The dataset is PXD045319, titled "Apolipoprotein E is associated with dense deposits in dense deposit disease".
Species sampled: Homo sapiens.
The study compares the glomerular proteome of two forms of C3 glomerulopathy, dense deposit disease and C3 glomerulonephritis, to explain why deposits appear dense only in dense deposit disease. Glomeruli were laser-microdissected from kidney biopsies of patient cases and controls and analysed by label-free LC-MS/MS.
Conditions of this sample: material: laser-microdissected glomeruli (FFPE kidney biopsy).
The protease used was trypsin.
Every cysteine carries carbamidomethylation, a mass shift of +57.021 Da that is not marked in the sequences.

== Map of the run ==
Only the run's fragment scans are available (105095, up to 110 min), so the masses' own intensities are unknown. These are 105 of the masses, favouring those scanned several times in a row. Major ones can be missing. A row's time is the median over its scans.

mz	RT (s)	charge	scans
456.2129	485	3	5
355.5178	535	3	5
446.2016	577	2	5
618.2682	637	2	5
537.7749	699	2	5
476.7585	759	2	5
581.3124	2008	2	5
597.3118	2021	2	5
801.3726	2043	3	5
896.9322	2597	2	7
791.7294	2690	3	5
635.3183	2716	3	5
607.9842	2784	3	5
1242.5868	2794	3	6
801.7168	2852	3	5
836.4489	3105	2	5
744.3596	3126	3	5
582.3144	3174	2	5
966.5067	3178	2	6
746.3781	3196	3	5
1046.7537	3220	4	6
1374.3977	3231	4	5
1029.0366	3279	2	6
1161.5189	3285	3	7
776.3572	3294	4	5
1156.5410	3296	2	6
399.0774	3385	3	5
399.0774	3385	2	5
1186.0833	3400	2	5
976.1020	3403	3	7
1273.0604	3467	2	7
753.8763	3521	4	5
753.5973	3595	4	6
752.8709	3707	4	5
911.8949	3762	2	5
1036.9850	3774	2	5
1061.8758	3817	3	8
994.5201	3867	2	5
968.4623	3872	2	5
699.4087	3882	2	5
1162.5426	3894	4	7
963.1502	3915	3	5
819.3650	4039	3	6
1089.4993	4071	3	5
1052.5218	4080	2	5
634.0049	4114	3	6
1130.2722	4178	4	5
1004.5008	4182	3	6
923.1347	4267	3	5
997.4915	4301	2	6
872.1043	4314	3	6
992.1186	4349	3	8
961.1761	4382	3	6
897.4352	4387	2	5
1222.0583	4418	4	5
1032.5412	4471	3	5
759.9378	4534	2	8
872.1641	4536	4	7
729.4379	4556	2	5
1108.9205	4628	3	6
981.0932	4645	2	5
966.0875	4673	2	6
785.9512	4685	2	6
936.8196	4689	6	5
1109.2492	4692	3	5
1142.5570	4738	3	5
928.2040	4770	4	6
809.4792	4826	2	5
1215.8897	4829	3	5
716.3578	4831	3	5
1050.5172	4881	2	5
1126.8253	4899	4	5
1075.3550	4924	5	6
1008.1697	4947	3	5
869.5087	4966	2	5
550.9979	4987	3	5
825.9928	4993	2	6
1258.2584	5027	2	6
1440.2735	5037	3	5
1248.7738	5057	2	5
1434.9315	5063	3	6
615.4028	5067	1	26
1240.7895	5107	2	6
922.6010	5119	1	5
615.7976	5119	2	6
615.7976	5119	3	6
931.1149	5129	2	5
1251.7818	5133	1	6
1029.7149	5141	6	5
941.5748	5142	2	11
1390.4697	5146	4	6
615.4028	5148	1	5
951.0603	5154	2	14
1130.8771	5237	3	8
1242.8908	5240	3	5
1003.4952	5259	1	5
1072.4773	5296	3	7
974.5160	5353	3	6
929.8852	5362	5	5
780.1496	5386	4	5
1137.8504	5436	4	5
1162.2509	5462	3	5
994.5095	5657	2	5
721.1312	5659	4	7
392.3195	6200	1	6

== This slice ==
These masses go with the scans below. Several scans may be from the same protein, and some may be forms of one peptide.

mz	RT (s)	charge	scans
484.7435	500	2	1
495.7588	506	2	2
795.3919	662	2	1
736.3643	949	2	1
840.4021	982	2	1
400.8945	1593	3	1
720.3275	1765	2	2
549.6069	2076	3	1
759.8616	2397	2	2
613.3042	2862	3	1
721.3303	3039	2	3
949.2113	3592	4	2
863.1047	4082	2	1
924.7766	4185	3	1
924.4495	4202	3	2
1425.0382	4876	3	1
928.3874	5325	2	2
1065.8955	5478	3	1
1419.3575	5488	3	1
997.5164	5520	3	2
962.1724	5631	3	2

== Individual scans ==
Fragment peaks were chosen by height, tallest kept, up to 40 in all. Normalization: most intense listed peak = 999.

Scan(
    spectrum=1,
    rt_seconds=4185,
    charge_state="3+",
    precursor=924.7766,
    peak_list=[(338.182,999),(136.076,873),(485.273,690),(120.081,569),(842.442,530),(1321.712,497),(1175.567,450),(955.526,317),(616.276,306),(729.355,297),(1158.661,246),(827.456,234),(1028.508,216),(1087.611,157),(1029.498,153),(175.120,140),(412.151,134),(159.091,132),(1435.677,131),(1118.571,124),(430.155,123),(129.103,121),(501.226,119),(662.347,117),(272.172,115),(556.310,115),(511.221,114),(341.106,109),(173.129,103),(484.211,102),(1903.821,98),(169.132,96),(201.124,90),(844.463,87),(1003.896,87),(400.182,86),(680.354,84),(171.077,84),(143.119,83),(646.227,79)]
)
Suggested sequence: VPVDPATYGQFYGGDSYIILYN[Deamidated]YR (90%)
Peaks accounted for: immonium F at 120.081, immonium Y at 136.076, a2 at 169.132, y1 at 175.120, y2 at 338.182, y4 at 616.276, b7-H2O at 662.347, b7 at 680.354, y5 at 729.355, y6 at 842.442, y7 at 955.526, b10 at 1028.508, y8 at 1118.571, b11 at 1175.567, b14-NH3 at 1435.677

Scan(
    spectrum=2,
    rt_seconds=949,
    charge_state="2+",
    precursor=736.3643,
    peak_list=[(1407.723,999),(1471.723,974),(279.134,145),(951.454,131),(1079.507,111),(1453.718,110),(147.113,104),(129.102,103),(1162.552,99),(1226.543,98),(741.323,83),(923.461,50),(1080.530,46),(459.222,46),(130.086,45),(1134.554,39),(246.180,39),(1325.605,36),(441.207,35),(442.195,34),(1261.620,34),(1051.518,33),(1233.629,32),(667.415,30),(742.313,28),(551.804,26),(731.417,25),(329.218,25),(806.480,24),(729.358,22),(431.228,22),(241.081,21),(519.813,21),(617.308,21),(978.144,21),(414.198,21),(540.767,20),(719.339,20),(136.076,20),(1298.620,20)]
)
Suggested sequence: [Gln->pyro-Glu]-QEESQRPIQM[Oxidation]VK (99%)
Peaks accounted for: y1-H2O at 129.102, y1-NH3 at 130.086, y1 at 147.113, b2 at 241.081, y2 at 246.180, y3-CH4SO at 329.218, y9++ at 551.804, y6-CH4SO at 667.415, y6 at 731.417, b6 at 741.323, a8 at 923.461, b8 at 951.454, a9 at 1051.518, b9 at 1079.507, b10-CH4SO at 1162.552, b10 at 1226.543, b11-CH4SO at 1261.620, b11 at 1325.605, prec at 1471.723

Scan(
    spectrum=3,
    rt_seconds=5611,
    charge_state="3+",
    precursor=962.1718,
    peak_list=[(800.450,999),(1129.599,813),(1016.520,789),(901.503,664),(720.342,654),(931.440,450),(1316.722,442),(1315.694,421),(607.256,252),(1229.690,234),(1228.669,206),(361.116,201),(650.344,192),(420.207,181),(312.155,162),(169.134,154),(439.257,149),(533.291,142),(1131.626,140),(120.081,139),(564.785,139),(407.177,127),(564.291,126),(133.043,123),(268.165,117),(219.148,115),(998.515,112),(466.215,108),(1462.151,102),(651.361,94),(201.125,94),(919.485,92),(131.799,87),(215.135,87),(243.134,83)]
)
Suggested sequence: FVCAQ[Deamidated]LPNPVLESISVIDTPGILSGEK (85%)
Peaks accounted for: immonium F at 120.081, immonium C(cam) at 133.043, int(SI) at 201.125, a2 at 219.148, int(Q[Deamidated]L) at 243.134, int(PGI) at 268.165, int(CAQ[Deamidated]) at 361.116, b3 at 407.177, y4 at 420.207, int(PVLE) at 439.257, y5 at 533.291, b5 at 607.256, b6 at 720.342, y8 at 800.450, y9 at 901.503, b8 at 931.440, y10-H2O at 998.515, y10 at 1016.520, y11 at 1129.599, y12 at 1228.669, y13 at 1315.694

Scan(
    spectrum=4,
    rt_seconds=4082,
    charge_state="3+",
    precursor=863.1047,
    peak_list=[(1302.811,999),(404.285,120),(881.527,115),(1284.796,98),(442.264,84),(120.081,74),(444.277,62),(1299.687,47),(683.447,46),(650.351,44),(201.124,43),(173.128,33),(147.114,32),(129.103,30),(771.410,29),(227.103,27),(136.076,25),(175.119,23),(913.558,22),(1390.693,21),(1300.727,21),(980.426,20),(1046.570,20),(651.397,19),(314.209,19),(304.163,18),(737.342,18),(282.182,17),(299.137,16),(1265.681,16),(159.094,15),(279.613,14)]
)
Suggested sequence: SILIDESTQATEPECMVPVVLGAK (90%)
Peaks accounted for: y1-H2O at 129.103, y1 at 147.114, a2 at 173.128, b2 at 201.124, b3 at 314.209, y12++ at 650.351, y7 at 683.447, y9 at 913.558, y12 at 1299.687

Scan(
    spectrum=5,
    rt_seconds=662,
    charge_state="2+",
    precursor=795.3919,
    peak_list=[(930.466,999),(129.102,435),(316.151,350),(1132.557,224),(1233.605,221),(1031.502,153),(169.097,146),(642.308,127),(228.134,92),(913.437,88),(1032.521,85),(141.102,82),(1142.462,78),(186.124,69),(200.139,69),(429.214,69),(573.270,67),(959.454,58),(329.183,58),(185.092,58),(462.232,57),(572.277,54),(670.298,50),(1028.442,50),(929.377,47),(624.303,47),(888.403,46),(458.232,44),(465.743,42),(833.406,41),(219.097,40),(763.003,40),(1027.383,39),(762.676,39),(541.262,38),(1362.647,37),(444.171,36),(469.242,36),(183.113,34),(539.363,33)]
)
Suggested sequence: AGVETTTPSK[Formyl]QSNNK (85%)
Peaks accounted for: y1-H2O at 129.102, int(PS) at 185.092, a3 at 200.139, b3 at 228.134, b5 at 458.232, y4 at 462.232, y8++ at 465.743, int(PSK[Formyl]Q) at 469.242, b6-H2O at 541.262, y5-H2O at 572.277, y5-NH3 at 573.270, b7-H2O at 642.308, y7 at 833.406, y8-NH3 at 913.437, y8 at 930.466, y9 at 1031.502, y10 at 1132.557, y11 at 1233.605, y12 at 1362.647

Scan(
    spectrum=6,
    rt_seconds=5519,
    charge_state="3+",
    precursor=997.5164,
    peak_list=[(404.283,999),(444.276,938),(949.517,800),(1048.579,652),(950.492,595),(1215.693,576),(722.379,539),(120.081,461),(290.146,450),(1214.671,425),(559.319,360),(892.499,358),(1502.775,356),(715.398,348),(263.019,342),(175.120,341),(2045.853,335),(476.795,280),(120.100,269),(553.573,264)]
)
Suggested sequence: LMEPIYLVEIQCPEQVVGGIYGVLN[Deamidated]R (90%)
Peaks accounted for: y1 at 175.120, y2 at 290.146, y5 at 559.319, y6 at 722.379, y8 at 892.499, y9 at 949.517, y10 at 1048.579

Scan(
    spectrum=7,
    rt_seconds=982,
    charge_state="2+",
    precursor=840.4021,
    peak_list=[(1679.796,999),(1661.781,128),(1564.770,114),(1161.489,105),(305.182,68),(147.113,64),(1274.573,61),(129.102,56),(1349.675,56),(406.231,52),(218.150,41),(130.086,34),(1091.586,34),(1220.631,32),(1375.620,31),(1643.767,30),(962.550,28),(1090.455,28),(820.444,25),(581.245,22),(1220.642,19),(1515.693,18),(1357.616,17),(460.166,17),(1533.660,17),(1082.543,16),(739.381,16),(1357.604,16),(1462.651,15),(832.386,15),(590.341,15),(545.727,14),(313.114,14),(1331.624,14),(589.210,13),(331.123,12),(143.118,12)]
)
Suggested sequence: DSQEEEK[Methyl]TEALTSAK (85%)
Peaks accounted for: y1-H2O at 129.102, y1-NH3 at 130.086, y1 at 147.113, y2 at 218.150, y3 at 305.182, b3-H2O at 313.114, b3 at 331.123, y4 at 406.231, b4 at 460.166, b9++ at 545.727, b10++ at 581.245, b5 at 589.210, y6 at 590.341, y13++ at 739.381, y8 at 820.444, y9 at 962.550, b9 at 1090.455, y10 at 1091.586, b10 at 1161.489, y11 at 1220.642, b11 at 1274.573, y12 at 1349.675, b12-H2O at 1357.616, b12 at 1375.620, b13 at 1462.651, b14-H2O at 1515.693, y14 at 1564.770, prec at 1679.796

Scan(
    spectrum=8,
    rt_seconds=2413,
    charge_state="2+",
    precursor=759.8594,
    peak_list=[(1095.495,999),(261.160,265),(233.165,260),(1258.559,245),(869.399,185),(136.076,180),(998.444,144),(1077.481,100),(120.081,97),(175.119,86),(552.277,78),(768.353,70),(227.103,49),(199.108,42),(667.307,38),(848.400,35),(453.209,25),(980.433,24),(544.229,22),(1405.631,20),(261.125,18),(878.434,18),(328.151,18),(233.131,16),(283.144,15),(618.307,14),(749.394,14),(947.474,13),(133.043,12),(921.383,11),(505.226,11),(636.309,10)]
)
Suggested sequence: IFYPETTDVYDR (99%)
Peaks accounted for: immonium F at 120.081, immonium Y at 136.076, y1 at 175.119, int(PE-CO) at 199.108, int(PE) at 227.103, int(YP-CO) at 233.131, a2 at 233.165, int(YP) at 261.125, b2 at 261.160, int(PET) at 328.151, y3 at 453.209, int(PETTD) at 544.229, y4 at 552.277, y5 at 667.307, y6 at 768.353, y7 at 869.399, y8-H2O at 980.433, y8 at 998.444, y9-H2O at 1077.481, y9 at 1095.495, y10 at 1258.559, y11 at 1405.631
Another precursor seems to contribute: VHSPSGALEECYVTEIDQDK [z=3] - y4 at 505.226, y5 at 618.307, b7 at 636.309, b8 at 749.394, y7 at 848.400, b9 at 878.434, y8 at 947.474

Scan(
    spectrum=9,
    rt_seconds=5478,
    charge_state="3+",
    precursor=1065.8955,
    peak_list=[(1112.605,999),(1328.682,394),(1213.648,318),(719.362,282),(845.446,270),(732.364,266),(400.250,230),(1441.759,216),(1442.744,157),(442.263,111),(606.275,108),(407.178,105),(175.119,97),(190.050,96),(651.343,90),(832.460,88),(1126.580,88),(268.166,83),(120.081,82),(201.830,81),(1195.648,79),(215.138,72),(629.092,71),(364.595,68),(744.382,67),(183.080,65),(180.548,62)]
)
Suggested sequence: FVCAQLPNPVLESISVIDTPGILSGEK[Formyl]QR (40%)
Peaks accounted for: immonium F at 120.081, y1 at 175.119, int(PGI) at 268.166, b3 at 407.178, b5 at 606.275, b6 at 719.362, y6 at 732.364, y7 at 845.446, y10 at 1112.605, b10 at 1126.580, y11-H2O at 1195.648, y11 at 1213.648, y12 at 1328.682, y13 at 1441.759

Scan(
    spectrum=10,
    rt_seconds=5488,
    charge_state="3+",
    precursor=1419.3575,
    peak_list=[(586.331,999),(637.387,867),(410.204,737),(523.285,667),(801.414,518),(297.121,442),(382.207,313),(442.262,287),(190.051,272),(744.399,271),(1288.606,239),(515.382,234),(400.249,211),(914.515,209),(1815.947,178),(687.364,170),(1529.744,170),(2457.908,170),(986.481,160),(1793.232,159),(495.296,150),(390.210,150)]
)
Suggested sequence: Q[Ammonia-loss]GQIIYNWQGAQSTQDEVAASAILTAQLDEELGGTPVQSR (15%); QGQ[Ammonia-loss]IIYNWQGAQSTQDEVAASAILTAQLDEELGGTPVQSR (15%)
Peaks accounted for, assuming the first: b3 at 297.121, a4 at 382.207, y3 at 390.210, b4 at 410.204, a5 at 495.296, b5 at 523.285, y5 at 586.331, y7 at 744.399, y8 at 801.414, y9 at 914.515, b8 at 986.481

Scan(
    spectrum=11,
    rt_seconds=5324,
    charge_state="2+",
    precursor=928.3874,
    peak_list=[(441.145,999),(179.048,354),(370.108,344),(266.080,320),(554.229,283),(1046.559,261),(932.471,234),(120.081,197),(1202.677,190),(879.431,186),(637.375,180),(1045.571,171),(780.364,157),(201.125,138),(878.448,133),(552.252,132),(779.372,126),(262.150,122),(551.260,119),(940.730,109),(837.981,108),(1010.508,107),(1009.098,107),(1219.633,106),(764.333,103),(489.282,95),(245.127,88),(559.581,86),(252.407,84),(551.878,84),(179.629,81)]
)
Suggested sequence: unidentified

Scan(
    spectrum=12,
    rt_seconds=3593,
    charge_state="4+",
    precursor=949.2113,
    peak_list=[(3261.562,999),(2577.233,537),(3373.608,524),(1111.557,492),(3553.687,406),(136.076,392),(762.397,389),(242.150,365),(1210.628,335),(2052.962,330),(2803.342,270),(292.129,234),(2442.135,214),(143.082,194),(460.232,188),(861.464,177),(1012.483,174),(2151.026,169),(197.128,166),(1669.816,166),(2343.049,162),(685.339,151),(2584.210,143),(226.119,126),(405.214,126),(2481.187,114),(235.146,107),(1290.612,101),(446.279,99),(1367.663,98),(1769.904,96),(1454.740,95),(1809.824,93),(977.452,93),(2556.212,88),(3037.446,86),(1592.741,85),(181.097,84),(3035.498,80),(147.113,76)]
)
Suggested sequence: AAVYQPQPHPQPPPYGHCVTDSGVVYSVGMQWLK (90%)
Peaks accounted for: immonium Y at 136.076, b2 at 143.082, y1 at 147.113, int(QP) at 226.119, b3 at 242.150, int(YQ) at 292.129, b4 at 405.214, y3 at 446.279, int(PQPH) at 460.232, int(PQPHPQ) at 685.339, y6 at 762.397, y7 at 861.464, y9 at 1111.557, y10 at 1210.628, y15 at 1669.816, a24 at 2556.212, y23 at 2577.233, b24 at 2584.210, y29 at 3261.562

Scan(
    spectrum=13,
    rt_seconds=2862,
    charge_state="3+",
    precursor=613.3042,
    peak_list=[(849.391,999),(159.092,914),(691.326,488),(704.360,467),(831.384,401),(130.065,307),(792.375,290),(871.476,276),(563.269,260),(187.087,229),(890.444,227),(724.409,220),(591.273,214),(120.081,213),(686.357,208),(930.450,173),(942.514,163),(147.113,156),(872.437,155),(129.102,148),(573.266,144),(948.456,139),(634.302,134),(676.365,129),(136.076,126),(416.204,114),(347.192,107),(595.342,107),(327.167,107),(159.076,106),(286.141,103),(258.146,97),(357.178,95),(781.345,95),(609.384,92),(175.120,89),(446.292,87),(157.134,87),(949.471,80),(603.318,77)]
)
Suggested sequence: TPSAAYLWVGTGASEAEK (99%)
Peaks accounted for: y1-H2O at 129.102, immonium Y at 136.076, y1 at 147.113, int(SA) at 159.076, immonium W at 159.092, a3 at 258.146, b3 at 286.141, int(PSAA) at 327.167, y3 at 347.192, b4 at 357.178, y9-H2O++ at 416.204, y5 at 563.269, b6-H2O at 573.266, b6 at 591.273, int(PSAAYL) at 603.318, y6 at 634.302, a7 at 676.365, b7-H2O at 686.357, y7 at 691.326, b7 at 704.360, y8 at 792.375, y9-H2O at 831.384, y9 at 849.391, b8-H2O at 872.437, b8 at 890.444, y10-H2O at 930.450, y10 at 948.456

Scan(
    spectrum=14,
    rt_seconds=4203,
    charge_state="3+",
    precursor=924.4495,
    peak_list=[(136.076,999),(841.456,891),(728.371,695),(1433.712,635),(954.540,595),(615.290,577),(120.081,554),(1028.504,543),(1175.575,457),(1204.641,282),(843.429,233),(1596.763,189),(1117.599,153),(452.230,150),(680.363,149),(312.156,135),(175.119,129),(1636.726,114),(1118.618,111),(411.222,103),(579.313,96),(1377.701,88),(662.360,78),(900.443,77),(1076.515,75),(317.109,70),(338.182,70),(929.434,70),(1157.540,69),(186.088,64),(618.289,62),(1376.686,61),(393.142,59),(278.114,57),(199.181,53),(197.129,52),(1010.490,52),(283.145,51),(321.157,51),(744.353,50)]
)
Against scan 1, the neutral mass is about 0.98 Da lighter. The peaks in common include scan 1's b7, b10, b11, y1 and y2. Shifted by that mass: that scan's y4 to 615.290, y5 to 728.371, y6 to 841.456, y7 to 954.540, y8 to 1117.599.
Suggested sequence: VPVDPATYGQFYGGDSYIILYNYR (98%)
Peaks accounted for: immonium F at 120.081, immonium Y at 136.076, y1 at 175.119, int(GQ) at 186.088, b2 at 197.129, int(YN) at 278.114, int(PVD) at 312.156, int(GGDS) at 317.109, y2-NH3 at 321.157, y2 at 338.182, int(YGGD) at 393.142, b4 at 411.222, y3 at 452.230, b6 at 579.313, y4 at 615.290, int(PATYGQ) at 618.289, b7-H2O at 662.360, b7 at 680.363, y5 at 728.371, y6 at 841.456, b8 at 843.429, b9 at 900.443, y7 at 954.540, b10-H2O at 1010.490, b10 at 1028.504, y8 at 1117.599, b11 at 1175.575, y9 at 1204.641, y11 at 1376.686, y12 at 1433.712, y13 at 1596.763, b16-H2O at 1636.726

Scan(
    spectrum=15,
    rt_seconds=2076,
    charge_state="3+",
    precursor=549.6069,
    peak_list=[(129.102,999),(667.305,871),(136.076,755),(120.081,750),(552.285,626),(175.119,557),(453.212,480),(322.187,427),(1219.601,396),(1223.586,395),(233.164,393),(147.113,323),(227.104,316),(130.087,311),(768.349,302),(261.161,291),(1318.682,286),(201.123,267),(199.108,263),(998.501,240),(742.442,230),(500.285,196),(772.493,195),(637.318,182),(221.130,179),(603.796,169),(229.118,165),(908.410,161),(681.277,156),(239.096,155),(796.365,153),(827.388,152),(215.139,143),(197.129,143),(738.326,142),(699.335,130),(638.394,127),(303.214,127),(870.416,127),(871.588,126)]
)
Compared with scan 8, this peptide measures about 128.09 Da heavier. Recurring here: that scan's y1, y3, y4, y5 and y6.
Suggested sequence: KIFYPETTDVYDR (90%)
Peaks accounted for: immonium F at 120.081, immonium Y at 136.076, y1 at 175.119, y3++ at 227.104, y3 at 453.212, y4 at 552.285, y5 at 667.305, y6 at 768.349

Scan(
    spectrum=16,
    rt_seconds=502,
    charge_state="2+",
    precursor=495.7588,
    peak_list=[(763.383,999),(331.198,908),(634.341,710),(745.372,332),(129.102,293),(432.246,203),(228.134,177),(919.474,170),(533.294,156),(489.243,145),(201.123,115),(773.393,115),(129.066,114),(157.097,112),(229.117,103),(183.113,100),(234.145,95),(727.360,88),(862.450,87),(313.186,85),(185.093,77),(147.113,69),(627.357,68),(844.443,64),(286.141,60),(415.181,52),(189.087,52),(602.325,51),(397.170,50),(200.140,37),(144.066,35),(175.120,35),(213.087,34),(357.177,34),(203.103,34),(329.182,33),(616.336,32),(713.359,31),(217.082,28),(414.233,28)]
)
Compared with scan 5, the neutral mass is about 599.27 Da lighter. Recurring here: scan 5's b3. Shifted by that mass: scan 5's y7 to 234.145 (y2 here), y8 to 331.198 (y3 here), y9 to 432.246 (y4 here), y10 to 533.294 (y5 here), y11 to 634.341 (y6 here).
Suggested sequence: AGVETTTPSK (99%)
Peaks accounted for: b2 at 129.066, y1-H2O at 129.102, y1 at 147.113, int(GV) at 157.097, int(PS) at 185.093, a3 at 200.140, int(VE-CO) at 201.123, int(TT) at 203.103, b3 at 228.134, int(VE) at 229.117, y2 at 234.145, int(GVE) at 286.141, y3-H2O at 313.186, a4 at 329.182, y3 at 331.198, b4 at 357.177, y4-H2O at 414.233, y4 at 432.246, y5 at 533.294, y6-H2O at 616.336, y6 at 634.341, y7-H2O at 745.372, y7 at 763.383, y8-H2O at 844.443, y8 at 862.450, y9 at 919.474

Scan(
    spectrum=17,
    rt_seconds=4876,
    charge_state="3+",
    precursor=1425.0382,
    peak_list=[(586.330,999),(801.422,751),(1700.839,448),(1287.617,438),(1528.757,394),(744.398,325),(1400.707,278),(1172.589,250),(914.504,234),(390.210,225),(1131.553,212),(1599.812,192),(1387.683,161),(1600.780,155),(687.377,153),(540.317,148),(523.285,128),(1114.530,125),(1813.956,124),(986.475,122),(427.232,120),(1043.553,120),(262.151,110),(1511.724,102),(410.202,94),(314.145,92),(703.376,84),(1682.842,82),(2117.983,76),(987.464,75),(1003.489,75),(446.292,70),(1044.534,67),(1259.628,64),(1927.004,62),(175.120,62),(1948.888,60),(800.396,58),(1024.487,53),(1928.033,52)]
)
Suggested sequence: QGQIIYNWQGAQSTQDEVAASAILTAQLDEELGGTPVQSR (99%)
Peaks accounted for: y1 at 175.120, y2 at 262.151, b3 at 314.145, y3 at 390.210, b4-NH3 at 410.202, b4 at 427.232, b5-NH3 at 523.285, b5 at 540.317, y5 at 586.330, y6 at 687.377, b6 at 703.376, y7 at 744.398, y15++ at 800.396, y8 at 801.422, y9 at 914.504, b8-NH3 at 986.475, b8 at 1003.489, y10 at 1043.553, b9-NH3 at 1114.530, b9 at 1131.553, y11 at 1172.589, b11 at 1259.628, y12 at 1287.617, b12 at 1387.683, y13 at 1400.707, y14-NH3 at 1511.724, y14 at 1528.757, y15 at 1599.812, y16-H2O at 1682.842, y16 at 1700.839, y18 at 1927.004, b19 at 2117.983

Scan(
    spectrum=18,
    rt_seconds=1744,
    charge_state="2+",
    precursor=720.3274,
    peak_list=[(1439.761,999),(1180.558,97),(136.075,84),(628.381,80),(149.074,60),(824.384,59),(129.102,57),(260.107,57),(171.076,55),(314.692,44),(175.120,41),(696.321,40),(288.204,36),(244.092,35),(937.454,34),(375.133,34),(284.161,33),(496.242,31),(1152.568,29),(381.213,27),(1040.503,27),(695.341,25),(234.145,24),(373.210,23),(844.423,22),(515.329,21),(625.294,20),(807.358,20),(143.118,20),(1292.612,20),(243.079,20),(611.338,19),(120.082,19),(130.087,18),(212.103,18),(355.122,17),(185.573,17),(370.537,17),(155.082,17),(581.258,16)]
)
Suggested sequence: MQDQLQAQ[Deamidated]DFSK (95%)
Peaks accounted for: immonium F at 120.082, y1-H2O at 129.102, y1-NH3 at 130.087, y2 at 234.145, b2-NH3 at 243.079, b2 at 260.107, b3 at 375.133, y3 at 381.213, y4 at 496.242, y5 at 625.294, y6 at 696.321, y7-NH3 at 807.358, y7 at 824.384, y8 at 937.454, y10 at 1180.558

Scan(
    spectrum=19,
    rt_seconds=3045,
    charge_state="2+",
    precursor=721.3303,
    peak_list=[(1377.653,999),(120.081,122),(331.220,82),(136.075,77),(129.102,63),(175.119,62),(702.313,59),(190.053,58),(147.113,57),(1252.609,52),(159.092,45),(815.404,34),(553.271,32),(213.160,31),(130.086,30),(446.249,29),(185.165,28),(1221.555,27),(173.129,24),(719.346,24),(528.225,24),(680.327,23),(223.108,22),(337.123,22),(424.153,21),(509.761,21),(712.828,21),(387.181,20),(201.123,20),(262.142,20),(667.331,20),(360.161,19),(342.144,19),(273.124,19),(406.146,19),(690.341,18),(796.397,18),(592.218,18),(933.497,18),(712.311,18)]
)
Suggested sequence: [Acetyl]-M[Oxidation]FSWLGTDDRR (99%)
Peaks accounted for: immonium F at 120.081, immonium W at 159.092, y1 at 175.119, b1 at 190.053, b2-CH4SO at 273.124, y2 at 331.220, b2 at 337.123, b3-H2O at 406.146, b3 at 424.153, y3 at 446.249, y8++ at 509.761, y9++ at 553.271, b4-H2O at 592.218, y6-NH3 at 702.313, prec-NH3++ at 712.828, y6 at 719.346, y7-NH3 at 815.404, y10 at 1252.609

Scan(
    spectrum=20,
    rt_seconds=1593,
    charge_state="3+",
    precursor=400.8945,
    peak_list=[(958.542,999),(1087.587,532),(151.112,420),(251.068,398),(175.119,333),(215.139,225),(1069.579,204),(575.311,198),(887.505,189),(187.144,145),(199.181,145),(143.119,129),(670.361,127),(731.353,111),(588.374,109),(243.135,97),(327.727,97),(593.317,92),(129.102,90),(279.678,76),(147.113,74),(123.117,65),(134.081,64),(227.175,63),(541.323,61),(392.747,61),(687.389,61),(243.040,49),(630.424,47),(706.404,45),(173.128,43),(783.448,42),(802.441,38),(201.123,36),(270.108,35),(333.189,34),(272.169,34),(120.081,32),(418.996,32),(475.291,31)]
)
Suggested sequence: LEASIENLRR (99%)
Peaks accounted for: int(SI-CO) at 173.128, y1 at 175.119, int(SI) at 201.123, a2 at 215.139, b2 at 243.135, y4++ at 279.678, y4-NH3 at 541.323, y5-NH3 at 670.361, y5 at 687.389, y6-NH3 at 783.448, y7 at 887.505, y8 at 958.542, y9-H2O at 1069.579, y9 at 1087.587

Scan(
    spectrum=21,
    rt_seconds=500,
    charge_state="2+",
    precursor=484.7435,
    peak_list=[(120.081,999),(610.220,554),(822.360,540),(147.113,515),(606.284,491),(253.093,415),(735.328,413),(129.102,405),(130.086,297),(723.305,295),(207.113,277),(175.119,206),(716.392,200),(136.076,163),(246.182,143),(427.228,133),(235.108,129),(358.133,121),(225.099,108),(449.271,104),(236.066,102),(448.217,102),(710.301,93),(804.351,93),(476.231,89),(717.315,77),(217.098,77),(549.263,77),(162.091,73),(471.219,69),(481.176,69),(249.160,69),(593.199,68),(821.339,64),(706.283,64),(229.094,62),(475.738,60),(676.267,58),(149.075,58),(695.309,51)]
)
Suggested sequence: DHNNEIVK (99%)
Peaks accounted for: y1-H2O at 129.102, y1-NH3 at 130.086, y1 at 147.113, a2 at 225.099, int(NN) at 229.094, y2 at 246.182, b2 at 253.093, int(NNE) at 358.133, y7++ at 427.228, int(NNEI) at 471.219, prec-H2O++ at 475.738, prec-NH3++ at 476.231, b4 at 481.176, b5-NH3 at 593.199, b5 at 610.220, a6 at 695.309, b6-NH3 at 706.283, y6 at 716.392, b6 at 723.305, b7-H2O at 804.351, b7 at 822.360

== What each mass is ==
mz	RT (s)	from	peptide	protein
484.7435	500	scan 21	DHNNEIVK	IQGAP2
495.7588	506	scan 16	AGVETTTPSK	IGLC2 (or a close relative)
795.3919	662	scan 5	AGVETTTPSK[Formyl]QSNNK	IGLC2 (or a close relative)
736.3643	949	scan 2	[Gln->pyro-Glu]-QEESQRPIQM[Oxidation]VK	EHD3
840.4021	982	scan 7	DSQEEEK[Methyl]TEALTSAK	GSN
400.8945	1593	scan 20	LEASIENLRR	IQGAP2
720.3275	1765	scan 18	MQDQLQAQ[Deamidated]DFSK	EHD3
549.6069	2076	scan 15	KIFYPETTDVYDR	IQGAP2
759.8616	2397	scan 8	IFYPETTDVYDR	IQGAP2
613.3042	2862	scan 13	TPSAAYLWVGTGASEAEK	GSN
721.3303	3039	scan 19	[Acetyl]-M[Oxidation]FSWLGTDDRR	EHD3
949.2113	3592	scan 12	AAVYQPQPHPQPPPYGHCVTDSGVVYSVGMQWLK	FN1
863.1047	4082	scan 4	SILIDESTQATEPECMVPVVLGAK	UPF1
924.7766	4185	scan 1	VPVDPATYGQFYGGDSYIILYN[Deamidated]YR	GSN
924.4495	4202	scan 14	VPVDPATYGQFYGGDSYIILYNYR	GSN
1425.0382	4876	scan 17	QGQIIYNWQGAQSTQDEVAASAILTAQLDEELGGTPVQSR	GSN
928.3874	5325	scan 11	no label	-
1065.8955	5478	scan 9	FVCAQLPNPVLESISVIDTPGILSGEK[Formyl]QR (only a guess)	EHD3, if the peptide is right
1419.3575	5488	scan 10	Q[Ammonia-loss]GQIIYNWQGAQSTQDEVAASAILTAQLDEELGGTPVQSR (only a guess)	GSN, if the peptide is right
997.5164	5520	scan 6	LMEPIYLVEIQCPEQVVGGIYGVLN[Deamidated]R	EEF2
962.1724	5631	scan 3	FVCAQ[Deamidated]LPNPVLESISVIDTPGILSGEK	EHD3

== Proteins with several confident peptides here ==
- Scans 1, 7, 13, 14 and 17: 4 peptides of Gelsolin (GSN, P06396). These scans cover residues 458-481, 486-525, 598-615 and 714-728 of its 782 residues. Scan 10 may belong here too.
- Scans 2, 3, 18 and 19: 4 peptides of EH domain-containing protein 3 (EHD3, Q9NZN3). These scans cover residues 1-11, 136-162, 359-370 and 399-410 of its 535 residues. Scan 9 may belong here too.
- Scans 5 and 16: 2 peptides of Immunoglobulin lambda constant 2 (IGLC2, P0DOY2). These scans cover residues 51-65 of its 106 residues. Each could also come from a close relative.
- Scans 8, 15, 20 and 21: 4 peptides of Ras GTPase-activating-like protein IQGAP2 (IQGAP2, Q13576). These scans cover residues 127-139, 749-756 and 1044-1053 of its 1575 residues.